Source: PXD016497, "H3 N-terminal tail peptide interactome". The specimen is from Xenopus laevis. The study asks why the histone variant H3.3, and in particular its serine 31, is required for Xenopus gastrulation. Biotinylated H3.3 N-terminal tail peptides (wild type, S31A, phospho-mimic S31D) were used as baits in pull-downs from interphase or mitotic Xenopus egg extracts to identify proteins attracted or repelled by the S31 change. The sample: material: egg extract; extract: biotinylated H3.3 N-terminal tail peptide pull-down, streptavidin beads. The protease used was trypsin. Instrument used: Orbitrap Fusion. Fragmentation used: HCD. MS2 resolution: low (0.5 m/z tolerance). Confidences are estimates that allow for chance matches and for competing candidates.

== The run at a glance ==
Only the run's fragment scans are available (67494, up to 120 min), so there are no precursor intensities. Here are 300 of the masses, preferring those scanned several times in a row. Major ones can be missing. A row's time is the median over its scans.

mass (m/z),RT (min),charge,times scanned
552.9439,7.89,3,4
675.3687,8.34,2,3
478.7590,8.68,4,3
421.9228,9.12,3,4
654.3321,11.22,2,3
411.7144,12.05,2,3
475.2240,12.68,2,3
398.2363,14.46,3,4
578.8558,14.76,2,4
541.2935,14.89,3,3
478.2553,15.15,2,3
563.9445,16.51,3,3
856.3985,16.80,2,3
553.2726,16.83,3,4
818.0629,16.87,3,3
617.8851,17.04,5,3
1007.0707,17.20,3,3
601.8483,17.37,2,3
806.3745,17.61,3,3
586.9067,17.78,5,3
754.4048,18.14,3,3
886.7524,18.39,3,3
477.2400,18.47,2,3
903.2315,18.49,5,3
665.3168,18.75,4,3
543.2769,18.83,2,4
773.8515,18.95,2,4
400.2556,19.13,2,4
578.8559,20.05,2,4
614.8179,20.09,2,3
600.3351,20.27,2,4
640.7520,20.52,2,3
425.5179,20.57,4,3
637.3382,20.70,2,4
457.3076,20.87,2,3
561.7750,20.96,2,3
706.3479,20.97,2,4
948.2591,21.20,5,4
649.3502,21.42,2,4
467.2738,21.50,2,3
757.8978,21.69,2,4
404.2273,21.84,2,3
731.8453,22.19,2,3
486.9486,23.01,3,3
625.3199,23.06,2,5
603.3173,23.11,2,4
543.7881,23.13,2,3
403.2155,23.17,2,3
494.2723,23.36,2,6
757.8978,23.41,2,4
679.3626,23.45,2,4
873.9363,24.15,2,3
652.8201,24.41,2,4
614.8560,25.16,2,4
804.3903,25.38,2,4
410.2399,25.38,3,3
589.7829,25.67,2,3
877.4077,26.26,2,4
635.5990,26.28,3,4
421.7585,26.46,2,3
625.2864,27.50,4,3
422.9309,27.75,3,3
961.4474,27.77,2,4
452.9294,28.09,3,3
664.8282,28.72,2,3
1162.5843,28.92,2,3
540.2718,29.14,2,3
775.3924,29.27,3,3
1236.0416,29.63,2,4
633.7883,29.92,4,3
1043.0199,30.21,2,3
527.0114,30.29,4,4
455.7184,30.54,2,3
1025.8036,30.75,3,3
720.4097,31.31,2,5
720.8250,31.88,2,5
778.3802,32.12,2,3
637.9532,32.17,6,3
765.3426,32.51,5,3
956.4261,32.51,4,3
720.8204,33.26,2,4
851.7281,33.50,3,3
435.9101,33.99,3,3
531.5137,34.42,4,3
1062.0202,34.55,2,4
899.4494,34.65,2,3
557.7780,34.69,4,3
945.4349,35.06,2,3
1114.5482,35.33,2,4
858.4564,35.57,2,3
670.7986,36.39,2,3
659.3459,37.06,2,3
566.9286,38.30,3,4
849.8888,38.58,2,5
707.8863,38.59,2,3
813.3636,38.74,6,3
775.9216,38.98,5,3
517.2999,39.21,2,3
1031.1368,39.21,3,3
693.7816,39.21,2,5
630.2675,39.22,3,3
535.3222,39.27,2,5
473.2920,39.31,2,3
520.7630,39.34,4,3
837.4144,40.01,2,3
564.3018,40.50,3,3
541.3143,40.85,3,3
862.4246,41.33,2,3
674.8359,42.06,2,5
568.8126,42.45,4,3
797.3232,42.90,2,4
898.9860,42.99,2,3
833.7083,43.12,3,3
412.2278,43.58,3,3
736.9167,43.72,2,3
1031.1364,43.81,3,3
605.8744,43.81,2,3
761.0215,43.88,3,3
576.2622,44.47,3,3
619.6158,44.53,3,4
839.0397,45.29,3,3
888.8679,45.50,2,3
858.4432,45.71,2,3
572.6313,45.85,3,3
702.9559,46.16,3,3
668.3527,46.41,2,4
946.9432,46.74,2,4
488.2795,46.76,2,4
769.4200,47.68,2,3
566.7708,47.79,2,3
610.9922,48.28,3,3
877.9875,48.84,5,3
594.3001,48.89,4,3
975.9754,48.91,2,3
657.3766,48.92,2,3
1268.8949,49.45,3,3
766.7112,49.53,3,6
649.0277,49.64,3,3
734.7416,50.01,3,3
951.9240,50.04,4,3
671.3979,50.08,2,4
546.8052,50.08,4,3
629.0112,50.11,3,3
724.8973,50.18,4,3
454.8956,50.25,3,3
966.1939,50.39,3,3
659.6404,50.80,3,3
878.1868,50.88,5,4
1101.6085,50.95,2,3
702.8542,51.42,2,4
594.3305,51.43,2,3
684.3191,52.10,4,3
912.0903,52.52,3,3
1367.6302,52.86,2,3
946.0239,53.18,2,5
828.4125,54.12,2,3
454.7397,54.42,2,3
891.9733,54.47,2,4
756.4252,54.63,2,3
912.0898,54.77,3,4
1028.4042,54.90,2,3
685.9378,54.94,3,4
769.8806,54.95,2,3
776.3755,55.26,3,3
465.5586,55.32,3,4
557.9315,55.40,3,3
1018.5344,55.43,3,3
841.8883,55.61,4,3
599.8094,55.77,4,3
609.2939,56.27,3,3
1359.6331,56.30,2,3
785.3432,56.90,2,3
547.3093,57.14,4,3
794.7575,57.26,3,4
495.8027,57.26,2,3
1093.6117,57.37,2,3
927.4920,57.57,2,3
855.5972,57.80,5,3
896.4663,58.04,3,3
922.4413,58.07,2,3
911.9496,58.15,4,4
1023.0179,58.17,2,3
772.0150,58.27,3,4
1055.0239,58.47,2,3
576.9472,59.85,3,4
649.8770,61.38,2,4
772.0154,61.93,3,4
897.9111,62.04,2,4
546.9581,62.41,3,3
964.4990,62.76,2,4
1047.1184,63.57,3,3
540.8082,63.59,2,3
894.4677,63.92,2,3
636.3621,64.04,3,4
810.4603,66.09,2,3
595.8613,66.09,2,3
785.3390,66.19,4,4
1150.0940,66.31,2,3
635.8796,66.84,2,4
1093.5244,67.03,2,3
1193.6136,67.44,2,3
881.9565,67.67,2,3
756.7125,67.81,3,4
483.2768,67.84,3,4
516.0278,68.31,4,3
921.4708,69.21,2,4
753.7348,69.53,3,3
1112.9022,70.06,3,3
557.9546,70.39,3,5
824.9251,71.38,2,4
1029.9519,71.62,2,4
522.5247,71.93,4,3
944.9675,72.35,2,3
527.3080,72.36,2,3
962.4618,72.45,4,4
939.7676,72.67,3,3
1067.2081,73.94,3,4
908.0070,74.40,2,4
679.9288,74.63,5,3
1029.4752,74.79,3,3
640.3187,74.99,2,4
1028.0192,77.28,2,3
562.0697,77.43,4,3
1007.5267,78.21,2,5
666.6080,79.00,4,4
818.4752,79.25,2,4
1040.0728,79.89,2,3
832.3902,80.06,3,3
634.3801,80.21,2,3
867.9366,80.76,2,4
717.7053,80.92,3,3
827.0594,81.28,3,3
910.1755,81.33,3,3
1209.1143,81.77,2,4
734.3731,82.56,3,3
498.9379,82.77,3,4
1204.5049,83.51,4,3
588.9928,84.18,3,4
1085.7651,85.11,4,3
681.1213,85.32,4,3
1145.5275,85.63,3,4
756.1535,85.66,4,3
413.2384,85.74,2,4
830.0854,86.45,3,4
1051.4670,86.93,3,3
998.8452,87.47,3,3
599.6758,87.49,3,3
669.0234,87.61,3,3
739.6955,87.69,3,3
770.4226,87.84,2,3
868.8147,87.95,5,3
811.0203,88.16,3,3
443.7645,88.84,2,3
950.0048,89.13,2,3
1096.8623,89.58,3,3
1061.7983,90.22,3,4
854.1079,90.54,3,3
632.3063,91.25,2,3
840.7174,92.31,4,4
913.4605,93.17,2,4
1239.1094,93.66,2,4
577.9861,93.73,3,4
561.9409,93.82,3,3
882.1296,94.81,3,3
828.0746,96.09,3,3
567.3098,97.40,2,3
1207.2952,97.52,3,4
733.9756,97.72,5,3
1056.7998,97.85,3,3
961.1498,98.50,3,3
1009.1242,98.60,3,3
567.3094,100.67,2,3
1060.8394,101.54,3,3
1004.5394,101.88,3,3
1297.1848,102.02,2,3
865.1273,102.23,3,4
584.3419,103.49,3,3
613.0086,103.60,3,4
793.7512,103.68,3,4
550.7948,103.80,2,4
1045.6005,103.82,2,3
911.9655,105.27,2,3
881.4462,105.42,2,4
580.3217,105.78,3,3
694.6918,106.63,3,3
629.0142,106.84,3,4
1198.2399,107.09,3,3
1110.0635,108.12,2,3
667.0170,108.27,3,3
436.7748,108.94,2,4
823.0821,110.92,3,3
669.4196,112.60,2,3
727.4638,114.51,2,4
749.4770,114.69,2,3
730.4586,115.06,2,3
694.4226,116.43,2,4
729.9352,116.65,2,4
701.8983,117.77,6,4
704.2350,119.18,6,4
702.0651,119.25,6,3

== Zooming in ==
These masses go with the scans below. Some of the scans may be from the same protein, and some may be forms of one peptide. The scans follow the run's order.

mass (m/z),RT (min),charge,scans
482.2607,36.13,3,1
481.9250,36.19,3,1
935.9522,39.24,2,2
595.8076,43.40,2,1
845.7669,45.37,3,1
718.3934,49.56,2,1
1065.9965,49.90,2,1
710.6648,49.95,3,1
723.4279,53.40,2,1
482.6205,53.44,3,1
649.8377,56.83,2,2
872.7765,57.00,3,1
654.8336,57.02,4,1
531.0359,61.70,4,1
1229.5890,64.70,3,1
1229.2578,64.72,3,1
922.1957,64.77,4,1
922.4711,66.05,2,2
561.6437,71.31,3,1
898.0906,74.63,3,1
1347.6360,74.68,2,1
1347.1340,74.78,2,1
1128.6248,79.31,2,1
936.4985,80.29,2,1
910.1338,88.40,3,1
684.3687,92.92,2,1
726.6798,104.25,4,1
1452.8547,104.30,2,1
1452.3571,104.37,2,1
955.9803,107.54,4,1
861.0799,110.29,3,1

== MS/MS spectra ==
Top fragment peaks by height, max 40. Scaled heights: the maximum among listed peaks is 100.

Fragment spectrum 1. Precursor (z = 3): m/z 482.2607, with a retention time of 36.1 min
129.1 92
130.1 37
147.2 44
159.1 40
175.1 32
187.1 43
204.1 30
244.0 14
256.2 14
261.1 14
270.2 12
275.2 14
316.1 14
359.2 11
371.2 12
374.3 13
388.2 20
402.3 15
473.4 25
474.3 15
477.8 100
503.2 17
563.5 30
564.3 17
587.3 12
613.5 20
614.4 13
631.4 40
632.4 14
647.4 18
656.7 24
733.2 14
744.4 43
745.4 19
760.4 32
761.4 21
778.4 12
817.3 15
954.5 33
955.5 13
Peptide candidates:
  MSVGDPILKDNVR picked at isotope +1 (0.99)
Protein: Large ribosomal subunit protein mL66 (mrps18a.L, A0A8J0VA40)
Fragment assignments: y1+ 175.1; y3+ 388.2; y4+ 503.2; y5+ 631.4; y5++ 316.1; y6+ 744.4; y8+ 954.5; y8++ 477.8; y11++ 613.5; y12++ 656.7; b6+ 587.3; y2-H2O+ 256.2; y3-NH3+ 371.2; y5+ isotope 632.4; y6+ isotope 745.4; y8+ isotope 955.5

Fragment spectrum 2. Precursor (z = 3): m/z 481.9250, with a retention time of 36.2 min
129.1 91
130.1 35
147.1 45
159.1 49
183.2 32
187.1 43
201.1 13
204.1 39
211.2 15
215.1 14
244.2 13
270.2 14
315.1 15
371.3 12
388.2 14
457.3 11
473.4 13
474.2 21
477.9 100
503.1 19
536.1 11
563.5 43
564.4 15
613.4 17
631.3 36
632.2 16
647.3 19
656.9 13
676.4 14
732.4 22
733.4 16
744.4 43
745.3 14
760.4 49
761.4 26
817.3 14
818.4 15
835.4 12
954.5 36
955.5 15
Peptide candidates:
  MSVGDPILKDNVR (0.99)
Protein: Large ribosomal subunit protein mL66 (mrps18a.L, A0A8J0VA40)
Fragment assignments: y3+ 388.2; y4+ 503.1; y5+ 631.3; y6+ 744.4; y8+ 954.5; y8++ 477.9; y10++ 563.5; y11++ 613.4; y12++ 656.9; b2-H2O+ 201.1; y5+ isotope 632.2; y6+ isotope 745.3; y8+ isotope 955.5

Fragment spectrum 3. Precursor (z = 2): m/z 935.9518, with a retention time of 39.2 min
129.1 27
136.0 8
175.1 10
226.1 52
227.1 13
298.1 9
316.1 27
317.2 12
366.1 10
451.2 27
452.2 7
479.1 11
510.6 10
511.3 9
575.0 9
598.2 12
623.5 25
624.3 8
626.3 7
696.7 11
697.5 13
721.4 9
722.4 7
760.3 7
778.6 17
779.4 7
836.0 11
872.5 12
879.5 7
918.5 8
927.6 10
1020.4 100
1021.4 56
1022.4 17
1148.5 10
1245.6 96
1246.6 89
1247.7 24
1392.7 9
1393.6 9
Peptide candidates:
  LSDYFPKPYANEEAAR (0.99)
Protein: Cytochrome c1, heme protein, mitochondrial (cyc1.L, Q7ZX80)
Fragment assignments: y1+ 175.1; y3+ 317.2; y7+ 760.3; y9+ 1020.4; y9++ 510.6; y10+ 1148.5; y10++ 575.0; y11+ 1245.6; y11++ 623.5; y12+ 1392.7; y13++ 778.6; y14++ 836.0; y15++ 879.5; b3+ 316.1; b4+ 479.1; b5+ 626.3; b3-H2O+ 298.1; a4+ 451.2; a5+ 598.2; Y immonium 136.0; y9+ isotope 1021.4; y11+ isotope 1246.6; y12+ isotope 1393.6

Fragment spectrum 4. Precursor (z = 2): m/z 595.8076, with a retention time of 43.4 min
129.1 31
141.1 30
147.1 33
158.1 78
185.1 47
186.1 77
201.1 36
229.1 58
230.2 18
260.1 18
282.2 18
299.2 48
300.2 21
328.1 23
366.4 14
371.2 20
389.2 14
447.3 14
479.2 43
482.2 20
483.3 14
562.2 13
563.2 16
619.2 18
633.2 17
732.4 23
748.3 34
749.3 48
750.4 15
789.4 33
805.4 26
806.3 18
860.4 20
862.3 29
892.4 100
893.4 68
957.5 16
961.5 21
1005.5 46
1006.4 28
Peptide candidates:
  NALSGEMVELK (0.99)
Protein: Prostamide/prostaglandin F synthase (prxl2b, Q6AZG8)
Fragment assignments: y1+ 147.1; y2+ 260.1; y3+ 389.2; y5+ 619.2; y6+ 748.3; y7+ 805.4; y8+ 892.4; y9+ 1005.5; b2+ 186.1; b3+ 299.2; y1-H2O+ 129.1; y3-H2O+ 371.2; b3-NH3+ 282.2; a2+ 158.1; y7+ isotope 806.3; y8+ isotope 893.4; y9+ isotope 1006.4

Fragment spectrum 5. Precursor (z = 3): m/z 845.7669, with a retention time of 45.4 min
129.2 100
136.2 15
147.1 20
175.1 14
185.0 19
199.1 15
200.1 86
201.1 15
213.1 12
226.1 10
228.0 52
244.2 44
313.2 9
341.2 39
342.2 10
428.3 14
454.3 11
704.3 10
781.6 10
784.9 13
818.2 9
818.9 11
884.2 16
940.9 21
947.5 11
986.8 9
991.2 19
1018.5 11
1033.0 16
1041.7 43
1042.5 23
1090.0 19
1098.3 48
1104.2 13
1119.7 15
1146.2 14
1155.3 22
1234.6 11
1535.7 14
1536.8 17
Peptide candidates:
  NILITTNMVSSQNTANESNSLKR (0.99)
Protein: Transcription initiation factor TFIID subunit 9B (XELAEV_18042294mg, A0A974C3T5)
Fragment assignments: y1+ 175.1; y6+ 704.3; y8+ 947.5; y9+ 1018.5; y10+ 1119.7; y14+ 1535.7; y15++ 818.2; y17++ 940.9; y18++ 991.2; y19++ 1041.7; y20++ 1098.3; b2+ 228.0; b3+ 341.2; b4+ 454.3; a2+ 200.1; a3+ 313.2; y19-NH3++ or y19-H2O++ 1033.0

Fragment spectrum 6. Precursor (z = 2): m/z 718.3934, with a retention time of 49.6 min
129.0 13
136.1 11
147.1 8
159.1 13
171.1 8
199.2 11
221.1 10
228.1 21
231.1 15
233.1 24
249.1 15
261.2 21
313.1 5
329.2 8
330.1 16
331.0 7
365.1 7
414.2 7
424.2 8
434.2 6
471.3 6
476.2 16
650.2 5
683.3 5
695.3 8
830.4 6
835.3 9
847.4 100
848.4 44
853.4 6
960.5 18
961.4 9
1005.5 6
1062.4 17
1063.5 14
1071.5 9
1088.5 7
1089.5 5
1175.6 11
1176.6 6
Peptide candidates:
  FTVQIPTSQTSVK (0.99)
Protein: Transcription initiation factor TFIID subunit 9B (XELAEV_18042294mg, A0A974C3T5)
Fragment assignments: y1+ 147.1; y4+ 434.2; y8+ 847.4; y8++ 424.2; y9+ 960.5; y10+ 1088.5; b2+ 249.1; b4+ 476.2; y1-H2O+ 129.0; y2-H2O+ 228.1; y8-NH3+ 830.4; y10-NH3+ 1071.5; b2-H2O+ 231.1; b3-H2O+ 330.1; a2+ 221.1; y8+ isotope 848.4; y9+ isotope 961.4; y10+ isotope 1089.5

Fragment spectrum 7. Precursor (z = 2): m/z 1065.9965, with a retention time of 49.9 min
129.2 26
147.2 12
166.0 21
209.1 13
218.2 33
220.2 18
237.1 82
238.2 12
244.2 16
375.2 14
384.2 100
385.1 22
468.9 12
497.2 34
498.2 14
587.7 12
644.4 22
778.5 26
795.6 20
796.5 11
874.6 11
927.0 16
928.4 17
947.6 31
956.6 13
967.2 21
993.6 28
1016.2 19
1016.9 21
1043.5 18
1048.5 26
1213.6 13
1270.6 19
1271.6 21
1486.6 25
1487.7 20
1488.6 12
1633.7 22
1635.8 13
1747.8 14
Peptide candidates:
  VHFLFTDGKEMAEEYDAK picked at isotope +1 (0.99)
Protein: Protein DPCD (dpcd, A5D8N2)
Fragment assignments: y1+ 147.2; y2+ 218.2; y8+ 956.6; y10+ 1213.6; y11+ 1270.6; y13+ 1486.6; y14+ 1633.7; y16++ 947.6; y17++ 1016.2; b2+ 237.1; b3+ 384.2; b4+ 497.2; b5+ 644.4; y1-H2O+ 129.2; a2+ 209.1; b3+ isotope 385.1; b4+ isotope 498.2; y13+ isotope 1487.7

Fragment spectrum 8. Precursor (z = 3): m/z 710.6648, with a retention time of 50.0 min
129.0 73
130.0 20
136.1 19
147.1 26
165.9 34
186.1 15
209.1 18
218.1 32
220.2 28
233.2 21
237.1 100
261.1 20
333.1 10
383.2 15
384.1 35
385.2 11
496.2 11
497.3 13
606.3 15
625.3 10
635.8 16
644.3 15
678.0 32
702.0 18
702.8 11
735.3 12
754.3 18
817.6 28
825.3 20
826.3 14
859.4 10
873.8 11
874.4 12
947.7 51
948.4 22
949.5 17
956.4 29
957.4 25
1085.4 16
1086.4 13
Peptide candidates:
  VHFLFTDGKEMAEEYDAK (0.99)
Protein: Protein DPCD (dpcd, A5D8N2)
Fragment assignments: y1+ 147.1; y2+ 218.1; y3+ 333.1; y4+ 496.2; y5+ 625.3; y6+ 754.3; y7+ 825.3; y8+ 956.4; y9+ 1085.4; y11++ 635.8; y15++ 874.4; y16++ 947.7; y17+++ 678.0; b2+ 237.1; b3+ 384.1; b4+ 497.3; b5+ 644.3; y1-H2O+ 129.0; a2+ 209.1; y14++ or b14++ 817.6; b16-NH3++ or b16-H2O++ 948.4; Y immonium 136.1; b3+ isotope 385.2; y9+ isotope 1086.4

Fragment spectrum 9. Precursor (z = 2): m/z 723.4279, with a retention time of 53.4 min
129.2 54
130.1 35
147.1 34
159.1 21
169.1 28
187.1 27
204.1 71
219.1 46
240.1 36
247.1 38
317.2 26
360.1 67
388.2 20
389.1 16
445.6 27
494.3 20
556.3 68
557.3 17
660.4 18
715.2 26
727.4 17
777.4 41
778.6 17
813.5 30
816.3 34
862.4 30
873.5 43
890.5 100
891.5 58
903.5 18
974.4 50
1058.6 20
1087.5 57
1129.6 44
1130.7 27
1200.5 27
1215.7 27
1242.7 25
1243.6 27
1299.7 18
Peptide candidates:
  RYSALSVIPAALGK (0.99)
Protein: Prostamide/prostaglandin F synthase (prxl2b, Q6AZG8)
Fragment assignments: y1+ 147.1; y2+ 204.1; y3+ 317.2; y4+ 388.2; y6+ 556.3; b7+ 777.4; b8+ 890.5; b9++ 494.3; b10+ 1058.6; b11+ 1129.6; b12+ 1242.7; b13+ 1299.7; y2-NH3+ 187.1; b6-H2O+ 660.4; b8-NH3+ 873.5; a1+ 129.2; y6+ isotope 557.3; b7+ isotope 778.6; b8+ isotope 891.5; b11+ isotope 1130.7

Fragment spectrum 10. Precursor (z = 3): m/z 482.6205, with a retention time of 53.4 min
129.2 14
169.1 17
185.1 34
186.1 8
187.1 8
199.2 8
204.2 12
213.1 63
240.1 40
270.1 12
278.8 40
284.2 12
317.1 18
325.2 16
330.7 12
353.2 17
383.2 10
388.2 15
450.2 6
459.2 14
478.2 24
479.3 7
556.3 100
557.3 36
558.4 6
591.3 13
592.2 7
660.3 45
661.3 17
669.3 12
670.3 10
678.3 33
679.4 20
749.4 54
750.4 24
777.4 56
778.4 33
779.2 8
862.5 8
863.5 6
The same neutral mass as scan 9, at another charge and at about the same time. The peaks in common include scan 9's b7+, y3+, y4+ and y6+.
Peptide candidates:
  RYSALSVIPAALGK (0.99)
Protein: Prostamide/prostaglandin F synthase (prxl2b, Q6AZG8)
Fragment assignments: y3+ 317.1; y4+ 388.2; y5+ 459.2; y6+ 556.3; y6++ 278.8; y7+ 669.3; b4+ 478.2; b4++ 240.1; b5+ 591.3; b6+ 678.3; b7+ 777.4; y2-NH3+ 187.1; b6-H2O+ 660.3; a4+ 450.2; y2+ or b3++ 204.2; b4+ isotope 479.3; y6+ isotope 557.3; b7+ isotope 778.4

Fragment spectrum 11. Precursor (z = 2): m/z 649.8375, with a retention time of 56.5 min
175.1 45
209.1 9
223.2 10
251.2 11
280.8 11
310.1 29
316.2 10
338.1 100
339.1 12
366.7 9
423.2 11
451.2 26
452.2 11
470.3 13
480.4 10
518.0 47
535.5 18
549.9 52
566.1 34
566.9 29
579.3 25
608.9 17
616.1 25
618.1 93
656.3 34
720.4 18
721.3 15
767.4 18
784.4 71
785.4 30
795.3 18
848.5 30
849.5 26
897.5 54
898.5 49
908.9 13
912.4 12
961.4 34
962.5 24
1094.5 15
Peptide candidates: not identified

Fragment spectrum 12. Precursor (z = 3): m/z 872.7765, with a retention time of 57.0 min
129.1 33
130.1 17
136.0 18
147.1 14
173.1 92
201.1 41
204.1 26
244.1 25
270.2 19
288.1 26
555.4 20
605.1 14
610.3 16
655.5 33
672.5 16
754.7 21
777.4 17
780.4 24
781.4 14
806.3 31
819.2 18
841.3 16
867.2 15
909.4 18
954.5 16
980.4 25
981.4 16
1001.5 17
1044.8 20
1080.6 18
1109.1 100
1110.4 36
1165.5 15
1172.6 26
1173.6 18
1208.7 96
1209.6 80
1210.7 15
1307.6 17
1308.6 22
Peptide candidates:
  TVSLGASAKDELHVVEAEGINYEGK (0.99)
Protein: Nucleophosmin (npm1, P07222)
Fragment assignments: y1+ 147.1; y2+ 204.1; y5+ 610.3; y7+ 780.4; y8+ 909.4; y9+ 980.4; y10++ 555.4; y12+ 1307.6; y19++ 1044.8; y22++ 1165.5; y23++ 1208.7; y23+++ 806.3; b2+ 201.1; b3+ 288.1; b12+ 1172.6; b13++ 655.5; b15++ 754.7; b16++ 819.2; y1-H2O+ 129.1; b3-H2O+ 270.2; a2+ 173.1; Y immonium 136.0; y7+ isotope 781.4; y9+ isotope 981.4; b12+ isotope 1173.6

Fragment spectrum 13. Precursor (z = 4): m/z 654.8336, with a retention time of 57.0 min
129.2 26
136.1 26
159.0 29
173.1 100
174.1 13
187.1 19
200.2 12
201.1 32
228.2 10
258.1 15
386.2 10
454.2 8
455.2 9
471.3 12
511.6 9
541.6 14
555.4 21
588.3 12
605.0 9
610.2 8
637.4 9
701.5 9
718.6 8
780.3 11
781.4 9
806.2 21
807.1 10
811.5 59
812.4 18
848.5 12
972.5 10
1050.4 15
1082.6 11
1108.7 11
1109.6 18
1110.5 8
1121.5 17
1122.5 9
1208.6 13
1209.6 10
Same neutral mass as scan 12, at another charge and at about the same time. Shared peaks include scan 12's b2+, y5+, y7+, y10++ and y23+++.
Peptide candidates:
  TVSLGASAKDELHVVEAEGINYEGK (0.90)
Protein: Nucleophosmin (npm1, P07222)
Fragment assignments: y5+ 610.2; y7+ 780.3; y8++ 455.2; y10+ 1109.6; y10++ 555.4; y11+ 1208.6; y11++ 605.0; y21++ 1108.7; y23+++ 806.2; b2+ 201.1; y1-H2O+ 129.2; y2-NH3+ 187.1; a2+ 173.1; a7+ 588.3; Y immonium 136.1; y10+ isotope 1110.5; y11+ isotope 1209.6

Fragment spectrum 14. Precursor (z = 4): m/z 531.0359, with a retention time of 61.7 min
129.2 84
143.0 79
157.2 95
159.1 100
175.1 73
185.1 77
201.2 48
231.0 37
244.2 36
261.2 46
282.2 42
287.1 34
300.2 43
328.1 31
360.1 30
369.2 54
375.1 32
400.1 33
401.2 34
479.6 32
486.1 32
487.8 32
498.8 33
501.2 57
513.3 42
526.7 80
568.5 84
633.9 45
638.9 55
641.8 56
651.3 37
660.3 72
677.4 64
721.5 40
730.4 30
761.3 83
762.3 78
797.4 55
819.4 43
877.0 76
Peptide candidates:
  IAAIDNGLAFPLKHPDSWR (0.99)
Protein: Phosphatidylinositol 4-kinase type 2-alpha (pi4k2a, Q08B31)
Fragment assignments: y1+ 175.1; y5+ 660.3; y6+ 797.4; y9++ 568.5; y10++ 641.8; y11++ 677.4; y14++ 819.4; y15++ 877.0; b2+ 185.1; b4+ 369.2; a2+ 157.2; p-H2O++++ 526.7; W immonium 159.1

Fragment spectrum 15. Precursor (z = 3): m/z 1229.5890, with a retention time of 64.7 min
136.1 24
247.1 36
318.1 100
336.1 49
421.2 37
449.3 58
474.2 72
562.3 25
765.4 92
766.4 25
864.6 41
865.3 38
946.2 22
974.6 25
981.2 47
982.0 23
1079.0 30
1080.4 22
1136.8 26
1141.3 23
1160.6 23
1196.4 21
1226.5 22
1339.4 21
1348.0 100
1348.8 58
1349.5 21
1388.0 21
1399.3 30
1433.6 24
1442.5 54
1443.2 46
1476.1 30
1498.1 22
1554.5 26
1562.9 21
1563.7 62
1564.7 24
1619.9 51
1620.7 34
Peptide candidates:
  YTALLNQSTPYN[Deamidated]YPVPVRDDGNMPDVPGHPTEK (0.75)
Protein: a variant or close relative of NADH dehydrogenase [ubiquinone] 1 alpha subcomplex subunit 3 (ndufa3.S, A0A974CDT0), if the peptide is right
Fragment assignments: y4+ 474.2; y7+ 765.4; y8+ 864.6; y18++ 981.2; y20++ 1079.0; y21++ 1160.6; y24++ 1348.0; y26++ 1442.5; y28++ 1563.7; y29++ 1619.9; y29+++ 1080.4; b3+ 336.1; b4+ 449.3; b5+ 562.3; y28-H2O++ 1554.5; b2-H2O+ 247.1; b3-H2O+ 318.1; a4+ 421.2; y24-H2O++ or y24-NH3++ 1339.4; y26-NH3++ or y26-H2O++ 1433.6; Y immonium 136.1; y7+ isotope 766.4

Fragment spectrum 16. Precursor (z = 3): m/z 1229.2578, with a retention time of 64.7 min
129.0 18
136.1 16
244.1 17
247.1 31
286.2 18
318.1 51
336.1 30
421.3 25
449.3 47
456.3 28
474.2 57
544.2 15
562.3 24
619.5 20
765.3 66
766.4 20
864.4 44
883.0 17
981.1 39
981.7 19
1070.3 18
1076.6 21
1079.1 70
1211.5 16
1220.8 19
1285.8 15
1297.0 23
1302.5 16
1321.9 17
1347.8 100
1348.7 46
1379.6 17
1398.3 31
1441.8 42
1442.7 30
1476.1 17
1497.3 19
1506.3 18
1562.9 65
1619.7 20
Peptide candidates:
  YTALLNQSTPYNYPVPVRDDGNMPDVPGHPTEK (0.90)
Protein: a variant or close relative of NADH dehydrogenase [ubiquinone] 1 alpha subcomplex subunit 3 (ndufa3.S, A0A974CDT0)
Fragment assignments: y4+ 474.2; y7+ 765.3; y8+ 864.4; y10+ 1076.6; y16++ 883.0; y18++ 981.1; y20++ 1079.1; y24++ 1347.8; y25++ 1398.3; y26++ 1441.8; y28++ 1562.9; y29++ 1619.7; b3+ 336.1; b4+ 449.3; b5+ 562.3; y1-H2O+ 129.0; y4-H2O+ 456.3; b2-H2O+ 247.1; b3-H2O+ 318.1; a4+ 421.3; b23-H2O++ or b23-NH3++ 1297.0; Y immonium 136.1; y7+ isotope 766.4

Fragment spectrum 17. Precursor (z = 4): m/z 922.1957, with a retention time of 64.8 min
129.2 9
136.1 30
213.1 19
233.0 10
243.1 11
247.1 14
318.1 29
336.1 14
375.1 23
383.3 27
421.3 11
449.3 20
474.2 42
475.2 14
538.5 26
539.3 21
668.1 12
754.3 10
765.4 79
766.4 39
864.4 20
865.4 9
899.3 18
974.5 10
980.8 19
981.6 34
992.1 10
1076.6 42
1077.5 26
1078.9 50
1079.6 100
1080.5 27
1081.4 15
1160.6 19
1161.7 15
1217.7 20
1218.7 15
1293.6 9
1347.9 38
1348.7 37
The same neutral mass as scan 16, in a different charge state and at about the same time. The peaks in common include scan 16's b4+, y4+, y7+, y8+, y10+, y18++, y20++ and y24++.
Peptide candidates:
  YTALLNQSTPYNYPVPVRDDGNMPDVPGHPTEK (0.90)
Protein: a variant or close relative of NADH dehydrogenase [ubiquinone] 1 alpha subcomplex subunit 3 (ndufa3.S, A0A974CDT0)
Fragment assignments: y4+ 474.2; y7+ 765.4; y7++ 383.3; y8+ 864.4; y10+ 1076.6; y18++ 980.8; y20++ 1078.9; y21++ 1160.6; y22++ 1217.7; y24++ 1347.9; b3+ 336.1; b4+ 449.3; y1-H2O+ 129.2; b2-H2O+ 247.1; b3-H2O+ 318.1; b9-H2O+ 974.5; a4+ 421.3; Y immonium 136.1; y4+ isotope 475.2; y7+ isotope 766.4; y8+ isotope 865.4; y10+ isotope 1077.5

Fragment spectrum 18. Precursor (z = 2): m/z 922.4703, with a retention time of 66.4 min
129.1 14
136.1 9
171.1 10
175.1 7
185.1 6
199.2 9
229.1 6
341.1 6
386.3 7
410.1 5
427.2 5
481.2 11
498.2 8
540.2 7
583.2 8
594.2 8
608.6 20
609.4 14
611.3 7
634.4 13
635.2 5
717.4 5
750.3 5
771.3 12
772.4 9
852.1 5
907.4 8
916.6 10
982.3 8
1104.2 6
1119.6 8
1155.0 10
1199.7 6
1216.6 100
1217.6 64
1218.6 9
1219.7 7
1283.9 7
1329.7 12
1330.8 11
Peptide candidates:
  ASNNGALPPDLSYIANAR (0.90)
Protein: Cytochrome c1, heme protein, mitochondrial (cyc1.L, Q7ZX80)
Fragment assignments: y1+ 175.1; y8+ 907.4; y11+ 1216.6; y11++ 608.6; y12+ 1329.7; y2-NH3+ 229.1; y11-NH3+ 1199.7; b5-NH3+ 427.2; b6-NH3+ 498.2; b7-NH3+ 611.3; Y immonium 136.1; y11+ isotope 1217.6; y12+ isotope 1330.8

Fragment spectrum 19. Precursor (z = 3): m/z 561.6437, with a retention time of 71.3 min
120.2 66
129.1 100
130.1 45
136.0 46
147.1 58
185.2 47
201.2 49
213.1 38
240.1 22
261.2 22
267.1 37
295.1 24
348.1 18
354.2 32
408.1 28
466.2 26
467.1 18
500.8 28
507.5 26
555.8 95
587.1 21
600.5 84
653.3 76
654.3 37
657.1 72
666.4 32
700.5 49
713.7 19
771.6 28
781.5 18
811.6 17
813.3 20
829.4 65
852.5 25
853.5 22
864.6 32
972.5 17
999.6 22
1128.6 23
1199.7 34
Peptide candidates:
  QELLAEFAKPYFVK (0.99)
Protein: Uracil-DNA glycosylase (ung.L, A0A8J1M2P1)
Fragment assignments: y1+ 147.1; y5+ 653.3; y6+ 781.5; y7+ 852.5; y8+ 999.6; y9+ 1128.6; y10+ 1199.7; y10++ 600.5; y11++ 657.1; y12++ 713.7; y1-H2O+ 129.1; b2-H2O+ 240.1; b3-NH3+ 354.2; b4-H2O+ 466.2; b6-H2O+ 666.4; b7-H2O+ 813.3; p-H2O+++ 555.8; F immonium 120.2; Y immonium 136.0; y5+ isotope 654.3

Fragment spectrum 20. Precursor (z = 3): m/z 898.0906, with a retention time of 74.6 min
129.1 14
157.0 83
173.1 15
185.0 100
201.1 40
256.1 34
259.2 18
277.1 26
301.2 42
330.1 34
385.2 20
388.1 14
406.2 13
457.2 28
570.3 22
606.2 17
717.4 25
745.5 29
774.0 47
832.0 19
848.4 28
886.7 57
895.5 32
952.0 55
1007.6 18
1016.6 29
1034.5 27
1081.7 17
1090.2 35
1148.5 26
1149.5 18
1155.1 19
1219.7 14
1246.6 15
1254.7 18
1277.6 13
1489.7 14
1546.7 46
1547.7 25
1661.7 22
Peptide candidates:
  ALAEEFEIQDGPDENGEMFLRPGK (0.99)
Protein: Cytochrome c1, heme protein, mitochondrial (cyc1.L, Q7ZX80)
Fragment assignments: y3+ 301.2; y4+ 457.2; y5+ 570.3; y6+ 717.4; y7+ 848.4; y9+ 1034.5; y10+ 1148.5; y11+ 1277.6; y13+ 1489.7; y13++ 745.5; y14+ 1546.7; y14++ 774.0; y15+ 1661.7; y16++ 895.5; y17++ 952.0; y18++ 1016.6; y19++ 1090.2; y22++ 1254.7; b2+ 185.0; b3+ 256.1; b4+ 385.2; y1-H2O+ 129.1; y18-H2O++ 1007.6; a2+ 157.0; y10+ isotope 1149.5; y14+ isotope 1547.7

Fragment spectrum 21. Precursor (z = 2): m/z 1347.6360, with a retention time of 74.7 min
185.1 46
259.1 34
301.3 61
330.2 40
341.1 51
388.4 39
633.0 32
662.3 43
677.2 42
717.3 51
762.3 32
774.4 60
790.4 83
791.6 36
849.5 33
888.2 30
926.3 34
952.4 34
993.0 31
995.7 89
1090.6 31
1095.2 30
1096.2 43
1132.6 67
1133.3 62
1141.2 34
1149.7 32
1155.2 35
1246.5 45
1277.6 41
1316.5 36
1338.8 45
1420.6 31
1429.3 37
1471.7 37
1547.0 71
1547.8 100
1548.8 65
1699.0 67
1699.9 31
Peptide candidates:
  ALAEEFEIQDGPDEN[Deamidated]GEMFLRPGK picked at isotope +1 (0.55)
  ALAEEFEIQDGPDENGEMFLRPGK picked at isotope +2 (0.30)
Either deamidation, or the instrument picked a heavier isotope.
Protein: Cytochrome c1, heme protein, mitochondrial (cyc1.L, Q7ZX80)
Fragment assignments (top candidate): y3+ 301.3; y6+ 717.3; y10+ 1149.7; y14+ 1547.8; y14++ 774.4; y17++ 952.4; y19++ 1090.6; y20++ 1155.2; b2+ 185.1; b7+ 790.4; y14+ isotope 1548.8

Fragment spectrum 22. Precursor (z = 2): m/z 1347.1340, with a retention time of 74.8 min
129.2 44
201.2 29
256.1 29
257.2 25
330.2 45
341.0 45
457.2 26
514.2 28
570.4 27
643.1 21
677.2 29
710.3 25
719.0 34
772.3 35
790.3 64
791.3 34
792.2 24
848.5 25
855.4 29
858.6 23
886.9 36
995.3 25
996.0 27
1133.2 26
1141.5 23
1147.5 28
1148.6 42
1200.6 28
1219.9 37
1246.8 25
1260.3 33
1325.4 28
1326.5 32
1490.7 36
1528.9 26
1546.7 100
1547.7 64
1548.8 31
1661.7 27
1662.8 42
Peptide candidates:
  ALAEEFEIQDGPDENGEMFLRPGK picked at isotope +1 (0.90)
Protein: Cytochrome c1, heme protein, mitochondrial (cyc1.L, Q7ZX80)
Fragment assignments: y4+ 457.2; y5+ 570.4; y7+ 848.5; y10+ 1148.6; y14+ 1546.7; y15+ 1661.7; b3+ 256.1; b5+ 514.2; b7+ 790.3; b6-H2O+ 643.1; b7-H2O+ 772.3; b7+ isotope 791.3; y14+ isotope 1547.7

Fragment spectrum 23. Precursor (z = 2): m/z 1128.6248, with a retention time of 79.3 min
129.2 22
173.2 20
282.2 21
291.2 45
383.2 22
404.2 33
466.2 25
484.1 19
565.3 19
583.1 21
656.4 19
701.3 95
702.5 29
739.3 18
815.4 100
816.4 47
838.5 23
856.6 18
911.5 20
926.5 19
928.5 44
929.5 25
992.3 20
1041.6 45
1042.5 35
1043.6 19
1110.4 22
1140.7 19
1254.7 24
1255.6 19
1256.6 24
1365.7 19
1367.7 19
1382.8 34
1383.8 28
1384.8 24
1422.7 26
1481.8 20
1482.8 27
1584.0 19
Peptide candidates:
  TATPTTTTVQNVLINPSLIGSK (0.99)
Protein: Transcription initiation factor TFIID subunit 9B (XELAEV_18042294mg, A0A974C3T5)
Fragment assignments: y3+ 291.2; y4+ 404.2; y7+ 701.3; y8+ 815.4; y9+ 928.5; y10+ 1041.6; y11+ 1140.7; y12+ 1254.7; y13+ 1382.8; y14+ 1481.8; y19++ 992.3; b2+ 173.2; y9-NH3+ 911.5; y13-NH3+ 1365.7; b7-H2O+ 656.4; y7+ isotope 702.5; y8+ isotope 816.4; y9+ isotope 929.5; y10+ isotope 1042.5; y12+ isotope 1255.6; y13+ isotope 1383.8

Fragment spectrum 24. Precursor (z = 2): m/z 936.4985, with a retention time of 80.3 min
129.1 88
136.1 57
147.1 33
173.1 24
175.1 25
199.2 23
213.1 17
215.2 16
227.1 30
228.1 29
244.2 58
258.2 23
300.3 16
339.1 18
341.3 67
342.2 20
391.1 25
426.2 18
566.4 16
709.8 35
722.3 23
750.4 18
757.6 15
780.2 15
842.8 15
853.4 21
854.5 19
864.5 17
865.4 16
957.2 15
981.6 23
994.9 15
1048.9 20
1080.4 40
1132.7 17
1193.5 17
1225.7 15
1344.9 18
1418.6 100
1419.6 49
Peptide candidates:
  LLNLPGALVQMGSNSTEK (0.99)
Protein: Serine/threonine-protein phosphatase 1 regulatory subunit 10 (ppp1r10, Q6GLQ4)
Fragment assignments: y1+ 147.1; y7+ 722.3; y8+ 853.4; y9+ 981.6; y10+ 1080.4; y11+ 1193.5; y14+ 1418.6; y14++ 709.8; b2+ 227.1; b3+ 341.3; y1-H2O+ 129.1; y2-H2O+ 258.2; y15-H2O++ 757.6; b11-H2O+ 1132.7; a2+ 199.2; a4+ 426.2; y14+ isotope 1419.6

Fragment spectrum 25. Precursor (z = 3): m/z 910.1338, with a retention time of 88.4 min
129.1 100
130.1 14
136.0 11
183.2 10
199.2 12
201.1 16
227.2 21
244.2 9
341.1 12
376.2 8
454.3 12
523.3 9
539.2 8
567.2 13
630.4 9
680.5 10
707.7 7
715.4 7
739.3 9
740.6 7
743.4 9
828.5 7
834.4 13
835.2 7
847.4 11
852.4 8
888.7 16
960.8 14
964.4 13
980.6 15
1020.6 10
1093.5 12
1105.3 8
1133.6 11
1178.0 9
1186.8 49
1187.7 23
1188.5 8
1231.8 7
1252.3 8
Peptide candidates:
  DLKPENILLSEDMHIQITDFGTAK (0.90)
Protein: 3-phosphoinositide-dependent protein kinase 1 (XELAEV_18045254mg, A0A974C027)
Fragment assignments: y4+ 376.2; y5+ 523.3; y7+ 739.3; y8+ 852.4; y9+ 980.6; y10+ 1093.5; y21++ 1186.8; b4+ 454.3; y1-H2O+ 129.1; a2+ or y2-NH3+ 201.1; y8-H2O+ or y22+++ 834.4

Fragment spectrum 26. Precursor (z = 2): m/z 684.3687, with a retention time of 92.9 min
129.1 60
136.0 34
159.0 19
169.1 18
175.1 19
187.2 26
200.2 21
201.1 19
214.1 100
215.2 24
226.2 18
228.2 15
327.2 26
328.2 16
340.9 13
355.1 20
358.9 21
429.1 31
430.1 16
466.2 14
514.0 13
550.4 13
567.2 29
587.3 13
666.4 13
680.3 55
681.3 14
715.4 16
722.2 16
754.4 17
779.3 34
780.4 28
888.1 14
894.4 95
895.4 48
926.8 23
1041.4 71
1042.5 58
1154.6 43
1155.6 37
Peptide candidates:
  VNLFDVITQYR (0.99)
Protein: Conserved oligomeric Golgi complex subunit 8 (cog8.L, A0A1L8GKV1)
Fragment assignments: y1+ 175.1; y3+ 466.2; y4+ 567.2; y5+ 680.3; y5++ 340.9; y6+ 779.3; y7+ 894.4; y8+ 1041.4; y9+ 1154.6; b2+ 214.1; b3+ 327.2; Y immonium 136.0; y5+ isotope 681.3; y7+ isotope 895.4; y8+ isotope 1042.5; y9+ isotope 1155.6

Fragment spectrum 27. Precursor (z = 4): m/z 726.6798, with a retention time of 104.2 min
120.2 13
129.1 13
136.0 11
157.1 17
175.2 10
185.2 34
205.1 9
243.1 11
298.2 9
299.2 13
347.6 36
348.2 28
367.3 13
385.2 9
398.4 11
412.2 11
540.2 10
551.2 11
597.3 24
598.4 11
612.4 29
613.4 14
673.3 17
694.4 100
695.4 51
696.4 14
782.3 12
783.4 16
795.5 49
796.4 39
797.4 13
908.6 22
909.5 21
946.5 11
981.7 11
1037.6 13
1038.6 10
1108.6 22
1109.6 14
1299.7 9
Peptide candidates:
  IALASLKPSVQPTVSLGGFEITPPVILR (0.90)
Protein: Nucleophosmin (npm1, P07222)
Fragment assignments: y1+ 175.2; y5+ 597.3; y5++ 299.2; y6+ 694.4; y6++ 347.6; y7+ 795.5; y7++ 398.4; y8+ 908.6; y9+ 1037.6; b3+ 298.2; b11+ 1108.6; b26-H2O++ 1299.7; a2+ or y1-H2O+ 157.1; b2+ or b4++ 185.2; y5+ isotope 598.4; y6+ isotope 695.4; y9+ isotope 1038.6; b11+ isotope 1109.6

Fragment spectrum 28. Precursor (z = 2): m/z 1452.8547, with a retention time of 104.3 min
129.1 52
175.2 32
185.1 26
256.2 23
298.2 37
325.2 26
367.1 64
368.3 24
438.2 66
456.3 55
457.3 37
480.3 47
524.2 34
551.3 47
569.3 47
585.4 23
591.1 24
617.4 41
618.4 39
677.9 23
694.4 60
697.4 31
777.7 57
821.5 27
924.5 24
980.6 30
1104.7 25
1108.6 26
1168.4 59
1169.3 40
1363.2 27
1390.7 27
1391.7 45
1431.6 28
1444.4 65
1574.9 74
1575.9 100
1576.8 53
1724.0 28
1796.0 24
Peptide candidates:
  IALASLKPSVQPTVSLGGFEITPPVILR picked at isotope +1 (0.90)
Protein: Nucleophosmin (npm1, P07222)
Fragment assignments: y1+ 175.2; y6+ 694.4; y17+ 1796.0; y22++ 1168.4; b2+ 185.1; b3+ 298.2; b5+ 456.3; b6+ 569.3; b7+ 697.4; b10+ 980.6; b11+ 1108.6; b5-H2O+ 438.2; b6-H2O+ 551.3

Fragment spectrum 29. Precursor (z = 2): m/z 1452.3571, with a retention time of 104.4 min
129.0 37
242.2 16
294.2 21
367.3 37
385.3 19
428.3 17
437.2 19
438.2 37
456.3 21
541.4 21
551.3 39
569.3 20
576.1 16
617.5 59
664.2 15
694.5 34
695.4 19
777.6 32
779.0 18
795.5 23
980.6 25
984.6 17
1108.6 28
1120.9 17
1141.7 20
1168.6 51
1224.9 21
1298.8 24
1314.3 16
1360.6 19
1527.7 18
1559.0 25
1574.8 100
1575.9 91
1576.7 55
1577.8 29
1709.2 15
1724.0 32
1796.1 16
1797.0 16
The same neutral mass as scan 27, at another charge and at about the same time. Shared peaks include that scan's b11+, y6+ and y7+.
Peptide candidates:
  IALASLKPSVQPTVSLGGFEITPPVILR (0.90)
Protein: Nucleophosmin (npm1, P07222)
Fragment assignments: y6+ 694.5; y7+ 795.5; y12+ 1298.8; y17+ 1796.1; y22++ 1168.6; y23++ 1224.9; y26++ 1360.6; b5+ 456.3; b6+ 569.3; b10+ 980.6; b11+ 1108.6; b5-H2O+ 438.2; b6-H2O+ 551.3; a5+ 428.3; a6+ 541.4; b8-NH3+ or y7-H2O+ 777.6; y6+ isotope 695.4; y17+ isotope 1797.0

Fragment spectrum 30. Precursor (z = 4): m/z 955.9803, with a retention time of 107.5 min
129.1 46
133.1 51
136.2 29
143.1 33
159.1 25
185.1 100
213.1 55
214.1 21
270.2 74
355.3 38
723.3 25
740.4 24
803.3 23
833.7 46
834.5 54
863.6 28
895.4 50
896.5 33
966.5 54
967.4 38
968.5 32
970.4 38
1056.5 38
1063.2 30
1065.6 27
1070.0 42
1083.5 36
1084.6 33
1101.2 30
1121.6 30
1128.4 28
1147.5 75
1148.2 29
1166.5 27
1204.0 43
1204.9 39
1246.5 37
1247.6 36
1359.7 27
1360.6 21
Peptide candidates:
  LVGIGPEEVGLKEFLDGNFFNGELYIDDSKQSYK (0.90)
Protein: Prostamide/prostaglandin F synthase (prxl2b, Q6AZG8)
Fragment assignments: y6+ 740.4; y8+ 970.4; y9+ 1083.5; y10+ 1246.5; y11+ 1359.7; y18++ 1063.2; b2+ 213.1; b3+ 270.2; y1-H2O+ 129.1; y6-NH3+ 723.3; y9-H2O+ 1065.6; a2+ 185.1; y10+ isotope 1247.6; y11+ isotope 1360.6

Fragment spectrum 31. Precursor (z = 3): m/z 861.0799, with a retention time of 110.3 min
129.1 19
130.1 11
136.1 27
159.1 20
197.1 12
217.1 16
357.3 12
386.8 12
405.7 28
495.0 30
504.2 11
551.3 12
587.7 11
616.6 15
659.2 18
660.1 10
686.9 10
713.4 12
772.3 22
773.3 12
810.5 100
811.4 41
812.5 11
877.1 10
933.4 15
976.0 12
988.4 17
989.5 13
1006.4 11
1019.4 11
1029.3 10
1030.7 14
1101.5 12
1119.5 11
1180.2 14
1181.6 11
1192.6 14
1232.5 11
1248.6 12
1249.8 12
Peptide candidates:
  HGGEDYIFSLLTGYCDPPAGVTLR (0.45)
  HGGEDYIFSLLTGYCDPPAGVTIR (0.45)
I/L variants: identical fragment masses.
Protein: Cytochrome c1, heme protein, mitochondrial (cyc1.L, Q7ZX80)
Fragment assignments (top candidate): y7+ 713.4; y7++ 357.3; y8+ 810.5; y8++ 405.7; y12+ 1248.6; b6+ 659.2; b7+ 772.3; b7++ 386.8; b9+ 1006.4; b10+ 1119.5; b11+ 1232.5; b19++ 1019.4; b9-H2O+ 988.4; b13-H2O++ 686.9; b10-H2O+ or y20++ 1101.5; Y immonium 136.1; b7+ isotope 773.3; y8+ isotope 811.4; b9-H2O+ isotope 989.5; y12+ isotope 1249.8

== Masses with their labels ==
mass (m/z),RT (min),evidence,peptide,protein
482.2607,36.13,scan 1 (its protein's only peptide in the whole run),MSVGDPILKDNVR picked at isotope +1,mrps18a.L (rests on one peptide)
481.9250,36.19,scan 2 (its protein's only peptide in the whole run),MSVGDPILKDNVR,mrps18a.L (rests on one peptide)
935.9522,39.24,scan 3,LSDYFPKPYANEEAAR,cyc1.L
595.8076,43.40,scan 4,NALSGEMVELK,prxl2b
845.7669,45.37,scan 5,NILITTNMVSSQNTANESNSLKR,Transcription initiation factor TFIID subunit 9B (A0A974C3T5)
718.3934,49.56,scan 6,FTVQIPTSQTSVK,Transcription initiation factor TFIID subunit 9B (A0A974C3T5)
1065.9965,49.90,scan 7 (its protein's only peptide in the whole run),VHFLFTDGKEMAEEYDAK picked at isotope +1,dpcd (rests on one peptide)
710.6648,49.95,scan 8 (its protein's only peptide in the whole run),VHFLFTDGKEMAEEYDAK,dpcd (rests on one peptide)
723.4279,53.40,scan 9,RYSALSVIPAALGK,prxl2b
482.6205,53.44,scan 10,RYSALSVIPAALGK,prxl2b
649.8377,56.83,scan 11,not assigned,-
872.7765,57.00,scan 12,TVSLGASAKDELHVVEAEGINYEGK,npm1
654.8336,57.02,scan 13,TVSLGASAKDELHVVEAEGINYEGK,npm1
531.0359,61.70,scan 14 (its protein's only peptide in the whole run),IAAIDNGLAFPLKHPDSWR,pi4k2a (rests on one peptide)
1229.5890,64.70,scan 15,YTALLNQSTPYN[Deamidated]YPVPVRDDGNMPDVPGHPTEK (uncertain),"a variant or close relative of ndufa3.S, if the peptide is right"
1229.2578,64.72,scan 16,YTALLNQSTPYNYPVPVRDDGNMPDVPGHPTEK,a variant or close relative of ndufa3.S
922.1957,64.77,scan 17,YTALLNQSTPYNYPVPVRDDGNMPDVPGHPTEK,a variant or close relative of ndufa3.S
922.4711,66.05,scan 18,ASNNGALPPDLSYIANAR,cyc1.L
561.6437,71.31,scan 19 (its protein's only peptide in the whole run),QELLAEFAKPYFVK,ung.L (rests on one peptide)
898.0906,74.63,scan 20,ALAEEFEIQDGPDENGEMFLRPGK,cyc1.L
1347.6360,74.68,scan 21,ALAEEFEIQDGPDEN[Deamidated]GEMFLRPGK picked at isotope +1 (uncertain),cyc1.L
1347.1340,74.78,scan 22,ALAEEFEIQDGPDENGEMFLRPGK picked at isotope +1,cyc1.L
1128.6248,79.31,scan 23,TATPTTTTVQNVLINPSLIGSK,Transcription initiation factor TFIID subunit 9B (A0A974C3T5)
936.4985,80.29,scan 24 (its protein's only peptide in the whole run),LLNLPGALVQMGSNSTEK,ppp1r10 (rests on one peptide)
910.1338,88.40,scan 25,DLKPENILLSEDMHIQITDFGTAK,3-phosphoinositide-dependent protein kinase 1 (A0A974C027)
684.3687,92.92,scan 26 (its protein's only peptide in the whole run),VNLFDVITQYR,cog8.L (rests on one peptide)
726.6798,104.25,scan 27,IALASLKPSVQPTVSLGGFEITPPVILR,npm1
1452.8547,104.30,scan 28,IALASLKPSVQPTVSLGGFEITPPVILR picked at isotope +1,npm1
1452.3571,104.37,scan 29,IALASLKPSVQPTVSLGGFEITPPVILR,npm1
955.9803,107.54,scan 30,LVGIGPEEVGLKEFLDGNFFNGELYIDDSKQSYK,prxl2b
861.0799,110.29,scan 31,HGGEDYIFSLLTGYCDPPAGVTLR (I or L uncertain),cyc1.L

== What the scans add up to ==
- Scans 3, 18, 20, 21, 22 and 31: 4 peptides of Cytochrome c1, heme protein, mitochondrial (cyc1.L, Q7ZX80). These scans cover residues 131-212 of its 309 residues.
- Scans 4, 9, 10 and 30: 3 peptides of Prostamide/prostaglandin F synthase (prxl2b, Q6AZG8). These scans cover residues 16-26, 68-101 and 107-120 of its 201 residues.
- Scans 5, 6 and 23: 3 peptides of Transcription initiation factor TFIID subunit 9B (XELAEV_18042294mg, A0A974C3T5). These scans cover residues 209-266 of its 277 residues.
- Scans 12, 13, 27, 28 and 29: 2 peptides of Nucleophosmin (npm1, P07222). These scans cover residues 48-72 and 76-103 of its 299 residues.